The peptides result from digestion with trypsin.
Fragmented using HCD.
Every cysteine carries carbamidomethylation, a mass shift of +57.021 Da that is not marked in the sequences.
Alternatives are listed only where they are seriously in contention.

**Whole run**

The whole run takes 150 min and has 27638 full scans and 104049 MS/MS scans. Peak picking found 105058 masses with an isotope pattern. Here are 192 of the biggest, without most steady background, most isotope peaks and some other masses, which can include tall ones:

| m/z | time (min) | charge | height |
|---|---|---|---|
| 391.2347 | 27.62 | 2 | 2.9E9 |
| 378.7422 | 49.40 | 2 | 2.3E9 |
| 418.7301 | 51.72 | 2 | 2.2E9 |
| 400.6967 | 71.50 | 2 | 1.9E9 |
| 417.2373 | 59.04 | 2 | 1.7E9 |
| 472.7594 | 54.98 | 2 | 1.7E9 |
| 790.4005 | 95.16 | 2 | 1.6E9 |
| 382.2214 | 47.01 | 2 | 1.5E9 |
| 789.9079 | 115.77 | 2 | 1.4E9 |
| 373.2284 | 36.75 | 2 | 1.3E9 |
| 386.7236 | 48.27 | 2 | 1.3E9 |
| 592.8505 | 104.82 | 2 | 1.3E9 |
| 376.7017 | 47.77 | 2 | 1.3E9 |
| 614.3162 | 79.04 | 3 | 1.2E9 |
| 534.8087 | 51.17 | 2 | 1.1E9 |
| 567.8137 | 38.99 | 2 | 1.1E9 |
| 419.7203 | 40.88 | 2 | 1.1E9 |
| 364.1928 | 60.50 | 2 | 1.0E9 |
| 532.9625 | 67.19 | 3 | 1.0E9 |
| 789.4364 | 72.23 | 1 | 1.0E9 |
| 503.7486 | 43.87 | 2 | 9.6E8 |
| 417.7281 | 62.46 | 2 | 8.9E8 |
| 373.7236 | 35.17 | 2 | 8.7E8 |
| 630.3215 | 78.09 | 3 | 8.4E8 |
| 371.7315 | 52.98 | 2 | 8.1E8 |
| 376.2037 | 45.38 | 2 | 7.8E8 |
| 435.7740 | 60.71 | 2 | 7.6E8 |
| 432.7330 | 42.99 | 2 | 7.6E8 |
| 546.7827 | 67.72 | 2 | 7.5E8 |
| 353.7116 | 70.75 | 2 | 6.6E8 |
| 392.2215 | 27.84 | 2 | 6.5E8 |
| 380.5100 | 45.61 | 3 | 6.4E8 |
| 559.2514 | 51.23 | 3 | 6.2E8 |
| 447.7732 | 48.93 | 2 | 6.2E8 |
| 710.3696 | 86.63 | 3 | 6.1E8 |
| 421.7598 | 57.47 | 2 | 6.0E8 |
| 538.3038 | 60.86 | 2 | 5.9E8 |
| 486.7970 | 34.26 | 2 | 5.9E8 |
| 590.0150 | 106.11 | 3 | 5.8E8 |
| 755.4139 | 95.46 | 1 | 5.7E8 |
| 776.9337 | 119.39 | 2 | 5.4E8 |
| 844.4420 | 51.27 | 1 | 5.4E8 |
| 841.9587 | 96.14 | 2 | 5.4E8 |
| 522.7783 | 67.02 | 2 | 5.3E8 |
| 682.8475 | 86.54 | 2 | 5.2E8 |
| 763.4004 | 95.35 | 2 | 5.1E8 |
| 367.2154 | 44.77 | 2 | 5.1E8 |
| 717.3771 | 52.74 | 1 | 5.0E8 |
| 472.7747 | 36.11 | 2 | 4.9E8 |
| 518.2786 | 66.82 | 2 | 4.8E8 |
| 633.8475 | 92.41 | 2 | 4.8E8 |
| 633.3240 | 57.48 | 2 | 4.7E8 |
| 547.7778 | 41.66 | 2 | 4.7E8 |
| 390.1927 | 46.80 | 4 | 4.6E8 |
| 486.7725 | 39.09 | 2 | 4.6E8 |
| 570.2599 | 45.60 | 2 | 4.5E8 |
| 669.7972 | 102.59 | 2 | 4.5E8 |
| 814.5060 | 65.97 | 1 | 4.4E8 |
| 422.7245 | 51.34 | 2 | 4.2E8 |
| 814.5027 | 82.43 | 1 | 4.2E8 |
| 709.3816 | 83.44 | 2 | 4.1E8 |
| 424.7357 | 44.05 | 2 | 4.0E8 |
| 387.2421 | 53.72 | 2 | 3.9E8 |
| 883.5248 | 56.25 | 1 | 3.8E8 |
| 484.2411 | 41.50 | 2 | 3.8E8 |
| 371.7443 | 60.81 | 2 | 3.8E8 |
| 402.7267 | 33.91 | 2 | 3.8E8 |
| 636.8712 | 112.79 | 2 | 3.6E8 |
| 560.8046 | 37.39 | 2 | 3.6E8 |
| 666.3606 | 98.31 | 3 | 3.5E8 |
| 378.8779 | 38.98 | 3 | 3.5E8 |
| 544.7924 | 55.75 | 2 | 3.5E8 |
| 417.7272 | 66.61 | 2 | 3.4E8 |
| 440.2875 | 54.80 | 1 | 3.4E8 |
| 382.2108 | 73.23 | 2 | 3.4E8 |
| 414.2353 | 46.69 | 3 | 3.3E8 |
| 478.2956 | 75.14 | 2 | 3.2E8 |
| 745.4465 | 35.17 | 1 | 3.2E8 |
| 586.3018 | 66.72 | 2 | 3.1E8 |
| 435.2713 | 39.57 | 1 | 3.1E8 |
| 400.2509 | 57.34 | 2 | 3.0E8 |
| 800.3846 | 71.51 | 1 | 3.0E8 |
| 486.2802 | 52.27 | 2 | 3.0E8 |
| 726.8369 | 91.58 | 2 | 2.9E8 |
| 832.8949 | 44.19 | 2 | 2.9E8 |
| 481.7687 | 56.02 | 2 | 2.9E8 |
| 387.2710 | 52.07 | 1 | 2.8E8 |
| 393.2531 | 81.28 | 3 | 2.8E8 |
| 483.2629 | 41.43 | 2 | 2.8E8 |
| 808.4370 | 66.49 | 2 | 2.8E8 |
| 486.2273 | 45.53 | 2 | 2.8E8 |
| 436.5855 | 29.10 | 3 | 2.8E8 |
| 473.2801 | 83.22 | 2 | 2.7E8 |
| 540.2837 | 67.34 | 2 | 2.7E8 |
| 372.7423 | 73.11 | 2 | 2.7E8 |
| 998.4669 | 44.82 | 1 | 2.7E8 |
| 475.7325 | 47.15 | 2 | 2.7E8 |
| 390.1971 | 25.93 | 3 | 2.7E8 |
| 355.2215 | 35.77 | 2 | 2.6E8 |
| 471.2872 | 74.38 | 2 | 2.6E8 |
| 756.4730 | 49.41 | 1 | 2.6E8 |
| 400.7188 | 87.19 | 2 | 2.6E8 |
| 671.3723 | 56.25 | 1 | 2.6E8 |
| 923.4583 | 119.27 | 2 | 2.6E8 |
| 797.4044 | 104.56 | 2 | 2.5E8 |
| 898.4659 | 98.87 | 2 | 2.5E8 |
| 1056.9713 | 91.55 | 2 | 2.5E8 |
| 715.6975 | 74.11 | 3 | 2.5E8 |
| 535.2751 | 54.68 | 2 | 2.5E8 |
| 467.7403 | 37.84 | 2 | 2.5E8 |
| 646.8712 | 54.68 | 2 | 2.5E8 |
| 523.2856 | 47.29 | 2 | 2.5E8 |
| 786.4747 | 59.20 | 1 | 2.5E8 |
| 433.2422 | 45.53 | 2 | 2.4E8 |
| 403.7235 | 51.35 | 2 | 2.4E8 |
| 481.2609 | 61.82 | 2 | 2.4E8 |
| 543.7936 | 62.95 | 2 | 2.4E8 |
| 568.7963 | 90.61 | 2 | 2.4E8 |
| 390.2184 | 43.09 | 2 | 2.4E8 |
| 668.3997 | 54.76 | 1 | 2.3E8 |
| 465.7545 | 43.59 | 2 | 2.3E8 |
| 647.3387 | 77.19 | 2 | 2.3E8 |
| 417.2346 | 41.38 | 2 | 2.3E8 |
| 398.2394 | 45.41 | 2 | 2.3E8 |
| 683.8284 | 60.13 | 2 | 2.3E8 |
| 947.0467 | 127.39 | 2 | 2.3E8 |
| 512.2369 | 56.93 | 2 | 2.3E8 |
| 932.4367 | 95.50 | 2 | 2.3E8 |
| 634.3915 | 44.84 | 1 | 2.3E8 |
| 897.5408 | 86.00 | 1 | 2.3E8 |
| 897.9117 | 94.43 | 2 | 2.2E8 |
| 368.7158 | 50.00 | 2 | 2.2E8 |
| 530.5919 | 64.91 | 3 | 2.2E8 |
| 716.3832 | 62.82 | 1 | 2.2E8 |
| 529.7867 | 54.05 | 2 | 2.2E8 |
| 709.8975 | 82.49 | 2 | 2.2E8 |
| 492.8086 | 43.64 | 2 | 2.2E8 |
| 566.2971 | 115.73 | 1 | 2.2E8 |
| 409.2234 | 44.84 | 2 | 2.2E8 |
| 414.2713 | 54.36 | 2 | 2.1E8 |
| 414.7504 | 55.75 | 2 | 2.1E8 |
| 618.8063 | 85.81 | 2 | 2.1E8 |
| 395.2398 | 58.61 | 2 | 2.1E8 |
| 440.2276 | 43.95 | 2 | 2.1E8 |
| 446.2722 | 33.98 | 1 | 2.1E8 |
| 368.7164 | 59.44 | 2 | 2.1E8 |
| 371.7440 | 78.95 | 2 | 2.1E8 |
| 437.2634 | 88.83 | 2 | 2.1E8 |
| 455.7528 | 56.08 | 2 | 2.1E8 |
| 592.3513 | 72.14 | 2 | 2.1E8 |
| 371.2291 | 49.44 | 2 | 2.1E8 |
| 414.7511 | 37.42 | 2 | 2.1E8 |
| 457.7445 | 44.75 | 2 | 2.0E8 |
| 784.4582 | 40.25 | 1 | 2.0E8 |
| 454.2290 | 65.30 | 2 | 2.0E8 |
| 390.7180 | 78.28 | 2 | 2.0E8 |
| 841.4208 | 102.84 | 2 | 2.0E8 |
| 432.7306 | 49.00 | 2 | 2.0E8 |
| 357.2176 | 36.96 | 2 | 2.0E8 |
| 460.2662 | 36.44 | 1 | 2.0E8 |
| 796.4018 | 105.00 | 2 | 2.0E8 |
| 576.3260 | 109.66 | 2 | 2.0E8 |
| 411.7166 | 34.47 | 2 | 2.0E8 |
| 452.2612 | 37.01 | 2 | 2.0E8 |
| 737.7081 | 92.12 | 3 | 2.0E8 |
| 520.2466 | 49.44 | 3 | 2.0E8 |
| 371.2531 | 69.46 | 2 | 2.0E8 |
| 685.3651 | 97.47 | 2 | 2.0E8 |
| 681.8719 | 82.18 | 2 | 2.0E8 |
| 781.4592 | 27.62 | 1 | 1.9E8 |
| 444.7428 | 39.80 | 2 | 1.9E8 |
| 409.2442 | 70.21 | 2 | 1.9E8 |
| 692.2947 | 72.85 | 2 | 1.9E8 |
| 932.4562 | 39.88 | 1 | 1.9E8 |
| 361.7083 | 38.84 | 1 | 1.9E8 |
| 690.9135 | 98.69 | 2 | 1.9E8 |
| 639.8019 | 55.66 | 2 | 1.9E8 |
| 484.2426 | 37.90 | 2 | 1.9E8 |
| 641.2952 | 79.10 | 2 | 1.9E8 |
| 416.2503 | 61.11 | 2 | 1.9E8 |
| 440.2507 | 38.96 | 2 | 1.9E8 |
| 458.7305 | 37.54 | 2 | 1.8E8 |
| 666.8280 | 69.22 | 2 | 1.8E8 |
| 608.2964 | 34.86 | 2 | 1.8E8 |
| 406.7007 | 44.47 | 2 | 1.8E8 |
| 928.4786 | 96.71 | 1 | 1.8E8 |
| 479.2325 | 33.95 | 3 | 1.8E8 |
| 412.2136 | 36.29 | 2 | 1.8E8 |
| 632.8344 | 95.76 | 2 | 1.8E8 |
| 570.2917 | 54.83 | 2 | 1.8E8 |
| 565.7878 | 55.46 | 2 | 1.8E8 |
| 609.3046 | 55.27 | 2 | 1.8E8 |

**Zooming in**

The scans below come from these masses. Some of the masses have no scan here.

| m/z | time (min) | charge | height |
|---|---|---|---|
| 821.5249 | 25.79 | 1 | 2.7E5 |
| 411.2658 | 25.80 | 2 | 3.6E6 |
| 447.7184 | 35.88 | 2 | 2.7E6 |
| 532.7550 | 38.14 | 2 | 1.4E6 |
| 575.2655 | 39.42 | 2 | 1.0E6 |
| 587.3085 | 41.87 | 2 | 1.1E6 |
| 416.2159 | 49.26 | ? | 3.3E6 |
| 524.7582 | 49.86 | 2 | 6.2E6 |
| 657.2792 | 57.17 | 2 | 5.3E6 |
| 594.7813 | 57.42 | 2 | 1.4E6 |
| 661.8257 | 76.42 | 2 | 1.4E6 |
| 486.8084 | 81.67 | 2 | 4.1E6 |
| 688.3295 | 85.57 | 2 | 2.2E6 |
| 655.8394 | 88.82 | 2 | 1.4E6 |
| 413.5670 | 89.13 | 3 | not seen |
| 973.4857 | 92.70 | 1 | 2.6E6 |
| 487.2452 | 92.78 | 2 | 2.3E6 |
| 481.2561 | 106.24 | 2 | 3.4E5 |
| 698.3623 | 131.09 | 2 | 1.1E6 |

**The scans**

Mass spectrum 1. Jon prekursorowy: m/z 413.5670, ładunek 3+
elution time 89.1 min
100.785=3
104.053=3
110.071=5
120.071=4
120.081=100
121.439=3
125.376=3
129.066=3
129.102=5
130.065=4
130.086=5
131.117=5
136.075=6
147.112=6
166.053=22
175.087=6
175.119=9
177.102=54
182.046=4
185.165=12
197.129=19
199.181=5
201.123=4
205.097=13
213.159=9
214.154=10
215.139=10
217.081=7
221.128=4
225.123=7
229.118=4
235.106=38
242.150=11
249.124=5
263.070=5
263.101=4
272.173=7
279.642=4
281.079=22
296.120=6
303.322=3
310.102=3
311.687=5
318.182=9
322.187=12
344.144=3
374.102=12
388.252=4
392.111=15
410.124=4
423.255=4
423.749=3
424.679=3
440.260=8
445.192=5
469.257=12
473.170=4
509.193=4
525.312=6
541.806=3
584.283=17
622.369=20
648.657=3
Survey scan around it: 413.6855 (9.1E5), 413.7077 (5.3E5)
Peptide: DFIQIPHLQK, probability 95%
Interpreted peaks: imm. H = 110.071; imm. F = 120.081; y1-H2O = 129.102; y1-NH3 = 130.086; y1 = 147.112; a2 = 235.106; b2 = 263.101; y5^2+ = 311.687; y3 = 388.252; y7-NH3^2+ = 423.749; y4 = 525.312; y5 = 622.369

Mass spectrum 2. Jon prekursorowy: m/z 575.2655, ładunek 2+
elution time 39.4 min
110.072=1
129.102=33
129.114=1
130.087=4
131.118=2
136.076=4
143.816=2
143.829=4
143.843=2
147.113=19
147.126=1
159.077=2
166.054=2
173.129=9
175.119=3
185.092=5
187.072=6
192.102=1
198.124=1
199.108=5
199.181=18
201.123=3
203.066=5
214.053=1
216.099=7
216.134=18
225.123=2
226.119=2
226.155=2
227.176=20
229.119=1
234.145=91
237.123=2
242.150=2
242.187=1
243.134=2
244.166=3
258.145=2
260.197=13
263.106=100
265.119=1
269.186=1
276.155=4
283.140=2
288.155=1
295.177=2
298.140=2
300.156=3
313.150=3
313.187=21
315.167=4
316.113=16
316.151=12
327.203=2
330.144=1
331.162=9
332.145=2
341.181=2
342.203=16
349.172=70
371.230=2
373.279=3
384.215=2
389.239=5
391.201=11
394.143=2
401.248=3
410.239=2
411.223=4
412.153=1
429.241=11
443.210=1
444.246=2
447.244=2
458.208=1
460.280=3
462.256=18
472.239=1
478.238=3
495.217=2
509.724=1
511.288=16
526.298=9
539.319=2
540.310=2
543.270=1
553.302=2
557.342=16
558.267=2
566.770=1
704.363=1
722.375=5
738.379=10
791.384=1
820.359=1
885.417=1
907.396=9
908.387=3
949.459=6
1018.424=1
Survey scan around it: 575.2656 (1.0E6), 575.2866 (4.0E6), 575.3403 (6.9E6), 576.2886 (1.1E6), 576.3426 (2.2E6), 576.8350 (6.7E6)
Peptide: YTM[+15.9949]PDPANPK, probability 75%
Interpreted peaks: y1-H2O = 129.102; y1-NH3 = 130.087; imm. Y = 136.076; y1 = 147.113; y2-H2O = 226.155; a2 = 237.123; y2 = 244.166; b2 = 265.119; y3-NH3 = 341.181; b3-H2O = 394.143; b3 = 412.153; y4 = 429.241; y8^2+ = 443.210; y5 = 526.298; p-CH4SO^2+ = 543.270; y7 = 738.379; y8 = 885.417

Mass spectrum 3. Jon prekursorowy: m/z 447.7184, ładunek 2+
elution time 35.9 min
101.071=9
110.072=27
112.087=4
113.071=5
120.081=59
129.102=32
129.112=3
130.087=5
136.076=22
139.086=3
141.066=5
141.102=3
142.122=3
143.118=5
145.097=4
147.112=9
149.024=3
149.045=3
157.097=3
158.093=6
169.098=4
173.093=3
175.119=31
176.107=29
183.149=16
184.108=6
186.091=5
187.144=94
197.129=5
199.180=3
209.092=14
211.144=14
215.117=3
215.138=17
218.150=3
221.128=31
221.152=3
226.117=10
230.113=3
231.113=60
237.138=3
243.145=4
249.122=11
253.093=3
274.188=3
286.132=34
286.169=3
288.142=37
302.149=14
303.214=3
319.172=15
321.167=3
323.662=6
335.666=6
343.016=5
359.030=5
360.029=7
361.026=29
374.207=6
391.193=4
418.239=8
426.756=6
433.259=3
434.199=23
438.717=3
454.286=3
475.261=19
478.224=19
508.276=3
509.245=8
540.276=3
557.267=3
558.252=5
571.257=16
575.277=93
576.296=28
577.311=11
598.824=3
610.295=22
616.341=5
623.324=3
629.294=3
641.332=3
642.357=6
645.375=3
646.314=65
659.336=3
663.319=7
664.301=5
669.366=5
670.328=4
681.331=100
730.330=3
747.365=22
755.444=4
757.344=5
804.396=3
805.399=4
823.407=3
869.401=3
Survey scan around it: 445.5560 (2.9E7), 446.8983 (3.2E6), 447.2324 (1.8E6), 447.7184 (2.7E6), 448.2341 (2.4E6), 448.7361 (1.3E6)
Peptide: FTAPSSER, probability 99%
Interpreted peaks: imm. R-NH3 = 112.087; imm. F = 120.081; imm. R = 129.112; y1-NH3 = 158.093; y1 = 175.119; a2 = 221.128; b2-H2O = 231.113; b2 = 249.122; y5^2+ = 288.142; b3-H2O = 302.149; y6^2+ = 323.662; y3 = 391.193; p-H2O^2+ = 438.717; y4 = 478.224; y5-H2O = 557.267; y5-NH3 = 558.252; y5 = 575.277; y6-NH3 = 629.294; y6 = 646.314; y7-NH3 = 730.330; y7 = 747.365

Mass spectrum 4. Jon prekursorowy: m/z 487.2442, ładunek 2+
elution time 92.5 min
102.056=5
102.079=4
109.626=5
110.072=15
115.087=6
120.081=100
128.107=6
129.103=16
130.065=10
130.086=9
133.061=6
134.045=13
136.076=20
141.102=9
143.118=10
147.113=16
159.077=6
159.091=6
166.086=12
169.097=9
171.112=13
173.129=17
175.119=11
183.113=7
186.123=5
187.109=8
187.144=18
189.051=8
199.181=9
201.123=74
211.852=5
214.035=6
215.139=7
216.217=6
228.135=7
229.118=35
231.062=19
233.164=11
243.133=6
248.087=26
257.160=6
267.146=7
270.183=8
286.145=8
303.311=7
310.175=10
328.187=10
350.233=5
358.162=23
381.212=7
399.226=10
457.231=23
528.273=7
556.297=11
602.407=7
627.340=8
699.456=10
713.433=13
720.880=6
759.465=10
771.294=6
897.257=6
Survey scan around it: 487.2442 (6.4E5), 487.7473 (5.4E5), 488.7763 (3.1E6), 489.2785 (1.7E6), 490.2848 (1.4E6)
Peptide: DIEVVAVND, probability 99%
Interpreted peaks: imm. E = 102.056; y1 = 134.045; a2 = 201.123; b2 = 229.118; y2-NH3 = 231.062; y2 = 248.087; VVA internal = 270.183; EVV-H2O internal = 310.175; EVV internal = 328.187; b3 = 358.162; EVVA internal = 399.226; b4 = 457.231; b5 = 556.297; b6 = 627.340

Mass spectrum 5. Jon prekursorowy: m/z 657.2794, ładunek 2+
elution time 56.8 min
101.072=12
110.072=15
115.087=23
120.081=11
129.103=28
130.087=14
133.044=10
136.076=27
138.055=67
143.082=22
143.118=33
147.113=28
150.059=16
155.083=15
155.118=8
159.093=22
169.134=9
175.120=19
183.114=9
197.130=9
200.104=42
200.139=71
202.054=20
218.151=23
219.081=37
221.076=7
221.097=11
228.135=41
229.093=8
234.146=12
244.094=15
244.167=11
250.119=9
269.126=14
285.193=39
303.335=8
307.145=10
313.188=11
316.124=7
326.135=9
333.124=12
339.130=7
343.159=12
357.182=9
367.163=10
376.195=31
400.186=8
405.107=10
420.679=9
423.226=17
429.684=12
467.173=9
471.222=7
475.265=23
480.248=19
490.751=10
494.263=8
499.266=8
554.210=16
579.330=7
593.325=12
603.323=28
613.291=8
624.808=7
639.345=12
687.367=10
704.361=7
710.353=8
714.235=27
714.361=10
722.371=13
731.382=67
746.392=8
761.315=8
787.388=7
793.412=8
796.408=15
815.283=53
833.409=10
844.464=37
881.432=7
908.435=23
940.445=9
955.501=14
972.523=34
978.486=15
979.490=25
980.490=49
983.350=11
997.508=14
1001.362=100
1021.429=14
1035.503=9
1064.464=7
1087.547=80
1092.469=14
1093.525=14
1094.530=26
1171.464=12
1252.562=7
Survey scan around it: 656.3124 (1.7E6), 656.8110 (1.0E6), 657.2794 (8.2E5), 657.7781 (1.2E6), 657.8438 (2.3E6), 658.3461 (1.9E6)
Peptide: AAGIWTCSCCK, probability 99%
Interpreted peaks: a2 = 115.087; y1-H2O = 129.103; y1-NH3 = 130.087; imm. C(cam) = 133.044; b2 = 143.082; y1 = 147.113; imm. W = 159.093; b3 = 200.104; a4 = 285.193; y2 = 307.145; b4 = 313.188; y3 = 467.173; b5 = 499.266; y4 = 554.210; y5 = 714.235; y6 = 815.283; y7-H2O = 983.350; y7 = 1001.362; y9 = 1171.464

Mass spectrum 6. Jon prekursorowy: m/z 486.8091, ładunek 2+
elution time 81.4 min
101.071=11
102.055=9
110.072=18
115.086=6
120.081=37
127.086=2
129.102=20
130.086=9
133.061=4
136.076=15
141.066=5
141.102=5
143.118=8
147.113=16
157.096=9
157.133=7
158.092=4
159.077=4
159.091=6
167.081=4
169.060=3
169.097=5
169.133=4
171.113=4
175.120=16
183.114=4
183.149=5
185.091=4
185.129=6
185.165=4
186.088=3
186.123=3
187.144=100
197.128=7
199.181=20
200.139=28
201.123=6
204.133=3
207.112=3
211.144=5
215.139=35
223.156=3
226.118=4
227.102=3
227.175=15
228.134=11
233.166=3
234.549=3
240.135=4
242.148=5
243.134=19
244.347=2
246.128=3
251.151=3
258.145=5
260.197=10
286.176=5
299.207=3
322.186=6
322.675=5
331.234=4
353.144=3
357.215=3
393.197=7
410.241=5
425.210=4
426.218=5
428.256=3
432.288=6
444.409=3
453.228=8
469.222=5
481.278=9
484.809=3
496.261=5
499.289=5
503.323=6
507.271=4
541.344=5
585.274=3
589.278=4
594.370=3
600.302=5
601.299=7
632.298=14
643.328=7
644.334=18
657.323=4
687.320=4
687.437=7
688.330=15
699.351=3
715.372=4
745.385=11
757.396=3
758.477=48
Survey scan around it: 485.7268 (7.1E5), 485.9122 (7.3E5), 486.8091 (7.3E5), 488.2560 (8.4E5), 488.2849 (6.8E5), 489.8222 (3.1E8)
Peptide: TIAALATALK, probability 99%
Interpreted peaks: y1-H2O = 129.102; y1-NH3 = 130.086; y1 = 147.113; a2 = 187.144; b2-H2O = 197.128; b2 = 215.139; y2 = 260.197; b3 = 286.176; y3 = 331.234; b4 = 357.215; y5 = 503.323; y7 = 687.437; y8 = 758.477

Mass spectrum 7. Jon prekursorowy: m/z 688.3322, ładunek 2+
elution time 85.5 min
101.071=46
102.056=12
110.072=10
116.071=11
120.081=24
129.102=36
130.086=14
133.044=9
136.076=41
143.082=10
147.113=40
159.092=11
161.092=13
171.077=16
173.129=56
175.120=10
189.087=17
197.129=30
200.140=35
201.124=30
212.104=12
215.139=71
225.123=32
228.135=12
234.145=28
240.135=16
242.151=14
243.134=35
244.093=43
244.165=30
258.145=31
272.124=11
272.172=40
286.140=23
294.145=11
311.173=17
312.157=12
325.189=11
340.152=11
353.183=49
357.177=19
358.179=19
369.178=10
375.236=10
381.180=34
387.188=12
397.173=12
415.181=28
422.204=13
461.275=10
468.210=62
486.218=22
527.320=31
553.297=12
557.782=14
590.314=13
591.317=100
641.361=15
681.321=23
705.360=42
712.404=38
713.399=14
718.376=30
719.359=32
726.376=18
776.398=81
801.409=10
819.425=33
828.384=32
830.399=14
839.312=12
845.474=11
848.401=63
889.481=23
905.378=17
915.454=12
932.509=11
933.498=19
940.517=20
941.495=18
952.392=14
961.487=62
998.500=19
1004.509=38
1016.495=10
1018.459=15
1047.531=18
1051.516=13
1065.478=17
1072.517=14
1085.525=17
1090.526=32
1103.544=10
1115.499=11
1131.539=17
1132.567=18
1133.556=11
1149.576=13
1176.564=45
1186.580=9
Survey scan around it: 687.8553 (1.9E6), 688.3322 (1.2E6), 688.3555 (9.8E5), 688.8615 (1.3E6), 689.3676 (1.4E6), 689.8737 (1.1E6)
Peptide: STTSGLFSNFADK picked at isotope +1, probability 90%
Interpreted peaks: imm. F = 120.081; y1-H2O = 129.102; y1-NH3 = 130.086; y1 = 147.113; a2 = 161.092; b2-H2O = 171.077; b2 = 189.087; b3-H2O = 272.124; y6 = 681.321; y7 = 828.384; y9 = 998.500; y10 = 1085.525; y11 = 1186.580

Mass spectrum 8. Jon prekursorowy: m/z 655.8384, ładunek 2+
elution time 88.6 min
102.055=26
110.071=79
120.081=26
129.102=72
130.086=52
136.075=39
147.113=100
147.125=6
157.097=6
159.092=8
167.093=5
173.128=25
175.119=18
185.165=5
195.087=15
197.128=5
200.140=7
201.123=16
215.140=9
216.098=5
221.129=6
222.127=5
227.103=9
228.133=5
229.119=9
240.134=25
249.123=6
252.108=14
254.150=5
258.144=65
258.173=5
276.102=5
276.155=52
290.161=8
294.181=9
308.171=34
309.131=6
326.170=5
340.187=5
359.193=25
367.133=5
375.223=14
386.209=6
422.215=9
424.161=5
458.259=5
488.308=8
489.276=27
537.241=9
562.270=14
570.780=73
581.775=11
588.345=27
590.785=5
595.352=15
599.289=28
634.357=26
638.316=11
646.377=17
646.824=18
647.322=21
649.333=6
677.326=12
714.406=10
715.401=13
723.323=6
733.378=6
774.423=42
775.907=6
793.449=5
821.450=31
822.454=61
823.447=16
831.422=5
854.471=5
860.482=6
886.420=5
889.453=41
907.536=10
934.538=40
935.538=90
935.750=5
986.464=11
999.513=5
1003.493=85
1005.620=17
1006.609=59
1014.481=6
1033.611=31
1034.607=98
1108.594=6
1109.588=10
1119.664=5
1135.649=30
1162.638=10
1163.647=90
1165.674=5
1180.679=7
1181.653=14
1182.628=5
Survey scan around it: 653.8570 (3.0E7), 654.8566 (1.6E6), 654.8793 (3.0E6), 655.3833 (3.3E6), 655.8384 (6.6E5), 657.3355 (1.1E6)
Peptide: LGHNDWVSQVR, probability 90%
Interpreted peaks: imm. H = 110.071; imm. W = 159.092; y1 = 175.119; b3-H2O = 290.161; b3 = 308.171; GHN internal = 309.131; HND internal = 367.133; b4 = 422.215; y4 = 489.276; b5 = 537.241; y9-NH3^2+ = 562.270; y9^2+ = 570.780; y5 = 588.345; y10^2+ = 599.289; p-H2O^2+ = 646.824; p-NH3^2+ = 647.322; b6 = 723.323; y6 = 774.423; y7 = 889.453; y8-NH3 = 986.464; y8 = 1003.493

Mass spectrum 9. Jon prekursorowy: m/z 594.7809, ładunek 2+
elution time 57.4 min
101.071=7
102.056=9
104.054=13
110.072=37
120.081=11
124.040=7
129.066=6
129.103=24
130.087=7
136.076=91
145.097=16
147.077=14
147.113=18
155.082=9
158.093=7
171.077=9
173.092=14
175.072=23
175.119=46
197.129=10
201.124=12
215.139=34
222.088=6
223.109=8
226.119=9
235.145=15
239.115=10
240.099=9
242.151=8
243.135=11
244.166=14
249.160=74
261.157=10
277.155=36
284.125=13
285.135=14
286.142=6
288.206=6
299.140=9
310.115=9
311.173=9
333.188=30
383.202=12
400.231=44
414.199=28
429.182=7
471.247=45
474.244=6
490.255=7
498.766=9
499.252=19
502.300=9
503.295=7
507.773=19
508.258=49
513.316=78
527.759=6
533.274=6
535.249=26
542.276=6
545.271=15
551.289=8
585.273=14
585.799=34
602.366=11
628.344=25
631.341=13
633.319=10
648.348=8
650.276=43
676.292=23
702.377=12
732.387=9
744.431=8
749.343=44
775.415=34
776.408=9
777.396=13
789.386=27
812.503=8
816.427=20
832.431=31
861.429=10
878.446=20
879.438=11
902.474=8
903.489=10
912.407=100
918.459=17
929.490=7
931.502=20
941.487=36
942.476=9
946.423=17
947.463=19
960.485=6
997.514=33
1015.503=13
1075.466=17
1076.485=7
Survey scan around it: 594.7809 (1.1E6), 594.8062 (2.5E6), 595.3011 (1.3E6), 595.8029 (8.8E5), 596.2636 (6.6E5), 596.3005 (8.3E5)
Peptide: IYYVDSDGTR, probability 99%
Interpreted peaks: imm. Y = 136.076; y1-NH3 = 158.093; y1 = 175.119; a2 = 249.160; b2 = 277.155; y3 = 333.188; y5 = 535.249; y6 = 650.276; y7 = 749.343; y8 = 912.407; y9 = 1075.466

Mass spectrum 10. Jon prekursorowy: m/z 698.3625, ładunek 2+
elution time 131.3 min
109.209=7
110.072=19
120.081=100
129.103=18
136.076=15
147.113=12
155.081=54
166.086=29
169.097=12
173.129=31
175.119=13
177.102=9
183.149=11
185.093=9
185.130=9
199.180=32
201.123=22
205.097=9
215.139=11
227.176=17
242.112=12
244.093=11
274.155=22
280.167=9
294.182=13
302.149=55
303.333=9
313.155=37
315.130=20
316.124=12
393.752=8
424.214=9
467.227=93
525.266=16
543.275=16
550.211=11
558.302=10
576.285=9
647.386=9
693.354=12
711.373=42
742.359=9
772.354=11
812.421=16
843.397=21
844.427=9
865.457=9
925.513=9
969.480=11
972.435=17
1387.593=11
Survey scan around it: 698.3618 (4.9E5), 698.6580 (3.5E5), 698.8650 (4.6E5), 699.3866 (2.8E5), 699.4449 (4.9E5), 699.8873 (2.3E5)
Peptide: unassigned

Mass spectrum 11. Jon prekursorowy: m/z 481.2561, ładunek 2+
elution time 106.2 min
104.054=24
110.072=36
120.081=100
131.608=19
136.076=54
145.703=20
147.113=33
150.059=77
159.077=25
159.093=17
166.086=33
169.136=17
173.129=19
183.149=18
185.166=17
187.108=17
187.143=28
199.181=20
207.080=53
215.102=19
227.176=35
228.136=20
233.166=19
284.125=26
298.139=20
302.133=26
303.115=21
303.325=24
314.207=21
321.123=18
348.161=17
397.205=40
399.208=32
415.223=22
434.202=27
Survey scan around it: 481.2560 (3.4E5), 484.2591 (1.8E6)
Peptide: VDSIIIGGGM, probability 99%
Interpreted peaks: imm. M = 104.054; y1 = 150.059; a2 = 187.108; y2 = 207.080; b2 = 215.102; IGG internal = 228.136; b3-H2O = 284.125; b3 = 302.133; y4-H2O = 303.115; SII internal = 314.207; y4 = 321.123; b4-H2O = 397.205; b4 = 415.223; y5 = 434.202

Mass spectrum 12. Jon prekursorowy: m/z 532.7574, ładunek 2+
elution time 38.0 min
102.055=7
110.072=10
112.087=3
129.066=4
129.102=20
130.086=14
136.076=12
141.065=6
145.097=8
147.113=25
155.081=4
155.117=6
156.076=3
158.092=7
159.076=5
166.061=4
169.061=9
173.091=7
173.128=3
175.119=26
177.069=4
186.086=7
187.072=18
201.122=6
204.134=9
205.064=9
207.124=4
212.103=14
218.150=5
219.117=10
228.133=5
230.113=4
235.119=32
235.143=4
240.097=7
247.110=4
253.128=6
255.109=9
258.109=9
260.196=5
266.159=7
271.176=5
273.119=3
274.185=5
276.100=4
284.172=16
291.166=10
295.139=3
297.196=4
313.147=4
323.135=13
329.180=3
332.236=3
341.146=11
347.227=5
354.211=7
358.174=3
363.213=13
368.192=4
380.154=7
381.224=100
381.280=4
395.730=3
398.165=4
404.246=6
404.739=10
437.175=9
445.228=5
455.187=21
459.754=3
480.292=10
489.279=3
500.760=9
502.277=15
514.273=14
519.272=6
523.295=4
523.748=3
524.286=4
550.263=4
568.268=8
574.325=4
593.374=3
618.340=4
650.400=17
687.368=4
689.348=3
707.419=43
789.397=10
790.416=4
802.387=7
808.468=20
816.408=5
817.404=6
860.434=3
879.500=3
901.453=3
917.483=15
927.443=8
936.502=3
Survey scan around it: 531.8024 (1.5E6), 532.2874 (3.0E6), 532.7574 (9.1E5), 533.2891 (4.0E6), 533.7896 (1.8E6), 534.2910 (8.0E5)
Peptide: M[+15.9949]GAGNVDISGK, probability 90%
Interpreted peaks: y1-H2O = 129.102; y1-NH3 = 130.086; b2-CH4SO = 141.065; y1 = 147.113; a2 = 177.069; y2 = 204.134; b2 = 205.064; b3-CH4SO = 212.103; b3 = 276.100; y3 = 291.166; y4 = 404.246; y5 = 519.272; p-H2O^2+ = 523.748; y6 = 618.340; y8 = 789.397; y9 = 860.434; y10 = 917.483

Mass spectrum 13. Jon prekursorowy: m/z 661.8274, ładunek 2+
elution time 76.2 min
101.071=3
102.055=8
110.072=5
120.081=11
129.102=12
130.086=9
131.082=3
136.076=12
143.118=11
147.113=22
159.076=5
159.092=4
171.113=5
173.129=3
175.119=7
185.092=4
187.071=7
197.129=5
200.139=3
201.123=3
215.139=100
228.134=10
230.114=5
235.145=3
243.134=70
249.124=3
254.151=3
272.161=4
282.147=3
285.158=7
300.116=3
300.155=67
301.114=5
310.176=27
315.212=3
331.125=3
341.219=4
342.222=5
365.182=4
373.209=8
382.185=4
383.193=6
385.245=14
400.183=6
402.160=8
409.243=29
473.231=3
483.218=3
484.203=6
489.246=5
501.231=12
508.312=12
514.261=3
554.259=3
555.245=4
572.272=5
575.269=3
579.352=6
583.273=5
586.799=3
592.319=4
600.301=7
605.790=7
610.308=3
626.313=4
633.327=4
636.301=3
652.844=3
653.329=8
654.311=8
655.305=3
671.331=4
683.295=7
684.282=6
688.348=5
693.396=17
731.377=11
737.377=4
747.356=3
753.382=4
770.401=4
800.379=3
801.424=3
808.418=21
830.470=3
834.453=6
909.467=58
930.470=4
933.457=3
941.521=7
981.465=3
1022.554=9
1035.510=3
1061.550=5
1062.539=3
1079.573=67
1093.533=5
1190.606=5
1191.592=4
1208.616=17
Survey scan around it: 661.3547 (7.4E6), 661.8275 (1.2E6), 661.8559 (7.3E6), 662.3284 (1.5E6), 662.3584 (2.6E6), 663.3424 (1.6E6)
Peptide: SAAYEILSDPEK, probability 85%
Interpreted peaks: imm. E = 102.055; y1-H2O = 129.102; y1-NH3 = 130.086; a2 = 131.082; imm. Y = 136.076; y1 = 147.113; b2 = 159.076; b3 = 230.114; y3 = 373.209; y5 = 575.269; y6-NH3 = 671.331; y6 = 688.348; y7 = 801.424; y8 = 930.470; y9 = 1093.533

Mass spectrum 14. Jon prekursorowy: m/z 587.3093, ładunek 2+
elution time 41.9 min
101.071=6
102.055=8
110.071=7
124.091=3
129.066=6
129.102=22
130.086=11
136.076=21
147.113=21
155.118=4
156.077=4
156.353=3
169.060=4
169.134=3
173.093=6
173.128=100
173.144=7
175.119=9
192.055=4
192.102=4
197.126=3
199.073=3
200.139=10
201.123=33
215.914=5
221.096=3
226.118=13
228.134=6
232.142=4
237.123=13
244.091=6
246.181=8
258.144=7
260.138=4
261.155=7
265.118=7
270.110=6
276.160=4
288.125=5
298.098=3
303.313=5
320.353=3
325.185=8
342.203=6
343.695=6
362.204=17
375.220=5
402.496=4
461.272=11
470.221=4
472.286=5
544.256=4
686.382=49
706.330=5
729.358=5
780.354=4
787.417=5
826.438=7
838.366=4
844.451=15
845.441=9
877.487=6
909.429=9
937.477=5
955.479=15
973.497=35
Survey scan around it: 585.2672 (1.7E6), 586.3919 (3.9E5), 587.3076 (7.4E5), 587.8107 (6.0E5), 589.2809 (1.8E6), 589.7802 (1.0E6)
Peptide: SIEGTPQVSQK, probability 99%
Interpreted peaks: imm. Q = 101.071; imm. E = 102.055; y1-H2O = 129.102; y1-NH3 = 130.086; y1 = 147.113; a2 = 173.128; QV-CO internal = 200.139; b2 = 201.123; PQ internal = 226.118; QV internal = 228.134; y2-NH3 = 258.144; PQV internal = 325.185; y6^2+ = 343.695; y3 = 362.204; y4 = 461.272; b5-H2O = 470.221; y6 = 686.382; y8-H2O = 826.438; y8 = 844.451; y9-H2O = 955.479; y9 = 973.497

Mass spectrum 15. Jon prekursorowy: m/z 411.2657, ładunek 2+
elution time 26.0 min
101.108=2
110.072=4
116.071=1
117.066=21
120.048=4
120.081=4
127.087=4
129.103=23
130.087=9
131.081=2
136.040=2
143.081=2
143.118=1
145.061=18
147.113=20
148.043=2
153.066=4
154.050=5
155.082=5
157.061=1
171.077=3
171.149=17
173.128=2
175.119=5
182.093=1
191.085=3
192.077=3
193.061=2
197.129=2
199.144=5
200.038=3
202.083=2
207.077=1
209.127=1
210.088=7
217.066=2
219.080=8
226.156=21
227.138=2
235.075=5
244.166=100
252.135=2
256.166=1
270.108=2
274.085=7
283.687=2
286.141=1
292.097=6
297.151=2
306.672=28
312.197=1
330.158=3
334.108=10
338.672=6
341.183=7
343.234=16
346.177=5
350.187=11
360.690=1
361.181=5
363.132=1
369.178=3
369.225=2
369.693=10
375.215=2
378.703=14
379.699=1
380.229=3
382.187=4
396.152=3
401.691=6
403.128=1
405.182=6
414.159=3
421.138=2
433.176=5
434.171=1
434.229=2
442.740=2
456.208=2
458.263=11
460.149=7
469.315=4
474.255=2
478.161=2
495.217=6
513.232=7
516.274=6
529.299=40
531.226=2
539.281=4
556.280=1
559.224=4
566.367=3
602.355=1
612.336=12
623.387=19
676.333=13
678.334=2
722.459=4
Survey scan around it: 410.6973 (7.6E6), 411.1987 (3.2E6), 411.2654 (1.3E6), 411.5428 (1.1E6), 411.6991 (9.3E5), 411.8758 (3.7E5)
Peptide: VVGPPKPK, probability 99%
Interpreted peaks: imm. K = 101.108; y1-H2O = 129.103; y1-NH3 = 130.087; y1 = 147.113; a2 = 171.149; b2 = 199.144; y2-H2O = 226.156; y2-NH3 = 227.138; y2 = 244.166; GPP internal = 252.135; b3 = 256.166; y5^2+ = 283.687; y6^2+ = 312.197; GPPK internal = 380.229; y4 = 469.315; y5 = 566.367; y6 = 623.387; y7 = 722.459
Probable second peptide in the scan: GSM[+15.9949]ADVPK, 2+, precursor 410.70. Ions: b2 = 145.061; b3 = 292.097; y3 = 343.234; b4 = 363.132; y4 = 458.263; b5 = 478.161; y5 = 529.299; y6 = 676.333

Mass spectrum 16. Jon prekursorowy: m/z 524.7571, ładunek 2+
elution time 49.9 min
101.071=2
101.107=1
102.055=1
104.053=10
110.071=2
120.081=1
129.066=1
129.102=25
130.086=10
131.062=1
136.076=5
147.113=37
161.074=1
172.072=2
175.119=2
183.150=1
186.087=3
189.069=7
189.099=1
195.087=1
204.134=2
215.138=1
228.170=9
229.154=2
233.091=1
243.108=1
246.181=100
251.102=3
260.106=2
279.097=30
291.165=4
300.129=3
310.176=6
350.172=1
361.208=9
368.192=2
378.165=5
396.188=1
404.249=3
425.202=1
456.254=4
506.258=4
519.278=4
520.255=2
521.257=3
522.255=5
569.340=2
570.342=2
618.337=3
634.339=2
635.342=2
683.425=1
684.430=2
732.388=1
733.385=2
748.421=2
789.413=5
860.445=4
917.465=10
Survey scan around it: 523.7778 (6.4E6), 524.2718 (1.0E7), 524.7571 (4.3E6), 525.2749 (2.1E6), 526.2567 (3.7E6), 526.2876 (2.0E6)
Relative to scan 12, this peptide measures about 16.00 Da lighter. Shared peaks include that scan's y1, y2, y3, y4, y5, y8, y9 and y10. Shifted by that mass: scan 12's b2 to 189.069, b3 to 260.106.
Peptide: MGAGNVDISGK, probability 99%
Interpreted peaks: imm. K = 101.107; imm. M = 104.053; y1-H2O = 129.102; y1-NH3 = 130.086; y1 = 147.113; a2 = 161.074; GAG internal = 186.087; b2 = 189.069; y2 = 204.134; AGN internal = 243.108; b3 = 260.106; y3 = 291.165; GAGN internal = 300.129; y4 = 404.249; y5 = 519.278; y7 = 732.388; y8 = 789.413; y9 = 860.445; y10 = 917.465

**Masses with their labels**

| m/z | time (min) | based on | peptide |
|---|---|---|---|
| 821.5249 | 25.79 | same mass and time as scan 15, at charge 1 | VVGPPKPK |
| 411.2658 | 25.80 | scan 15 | VVGPPKPK |
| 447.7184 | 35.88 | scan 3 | FTAPSSER |
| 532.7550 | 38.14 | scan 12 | M[+15.9949]GAGNVDISGK |
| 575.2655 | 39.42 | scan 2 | YTM[+15.9949]PDPANPK (uncertain) |
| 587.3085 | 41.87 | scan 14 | SIEGTPQVSQK |
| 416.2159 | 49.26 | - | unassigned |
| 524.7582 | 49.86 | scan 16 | MGAGNVDISGK |
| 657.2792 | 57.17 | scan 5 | AAGIWTCSCCK |
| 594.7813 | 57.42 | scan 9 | IYYVDSDGTR |
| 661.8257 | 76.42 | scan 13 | SAAYEILSDPEK |
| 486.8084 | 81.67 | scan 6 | TIAALATALK |
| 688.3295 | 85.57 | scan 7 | STTSGLFSNFADK picked at isotope +1 |
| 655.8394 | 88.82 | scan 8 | LGHNDWVSQVR |
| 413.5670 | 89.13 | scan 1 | DFIQIPHLQK |
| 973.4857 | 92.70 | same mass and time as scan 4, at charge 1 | DIEVVAVND |
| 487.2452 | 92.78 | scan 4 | DIEVVAVND |
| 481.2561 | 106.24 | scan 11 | VDSIIIGGGM |
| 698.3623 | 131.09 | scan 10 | unassigned |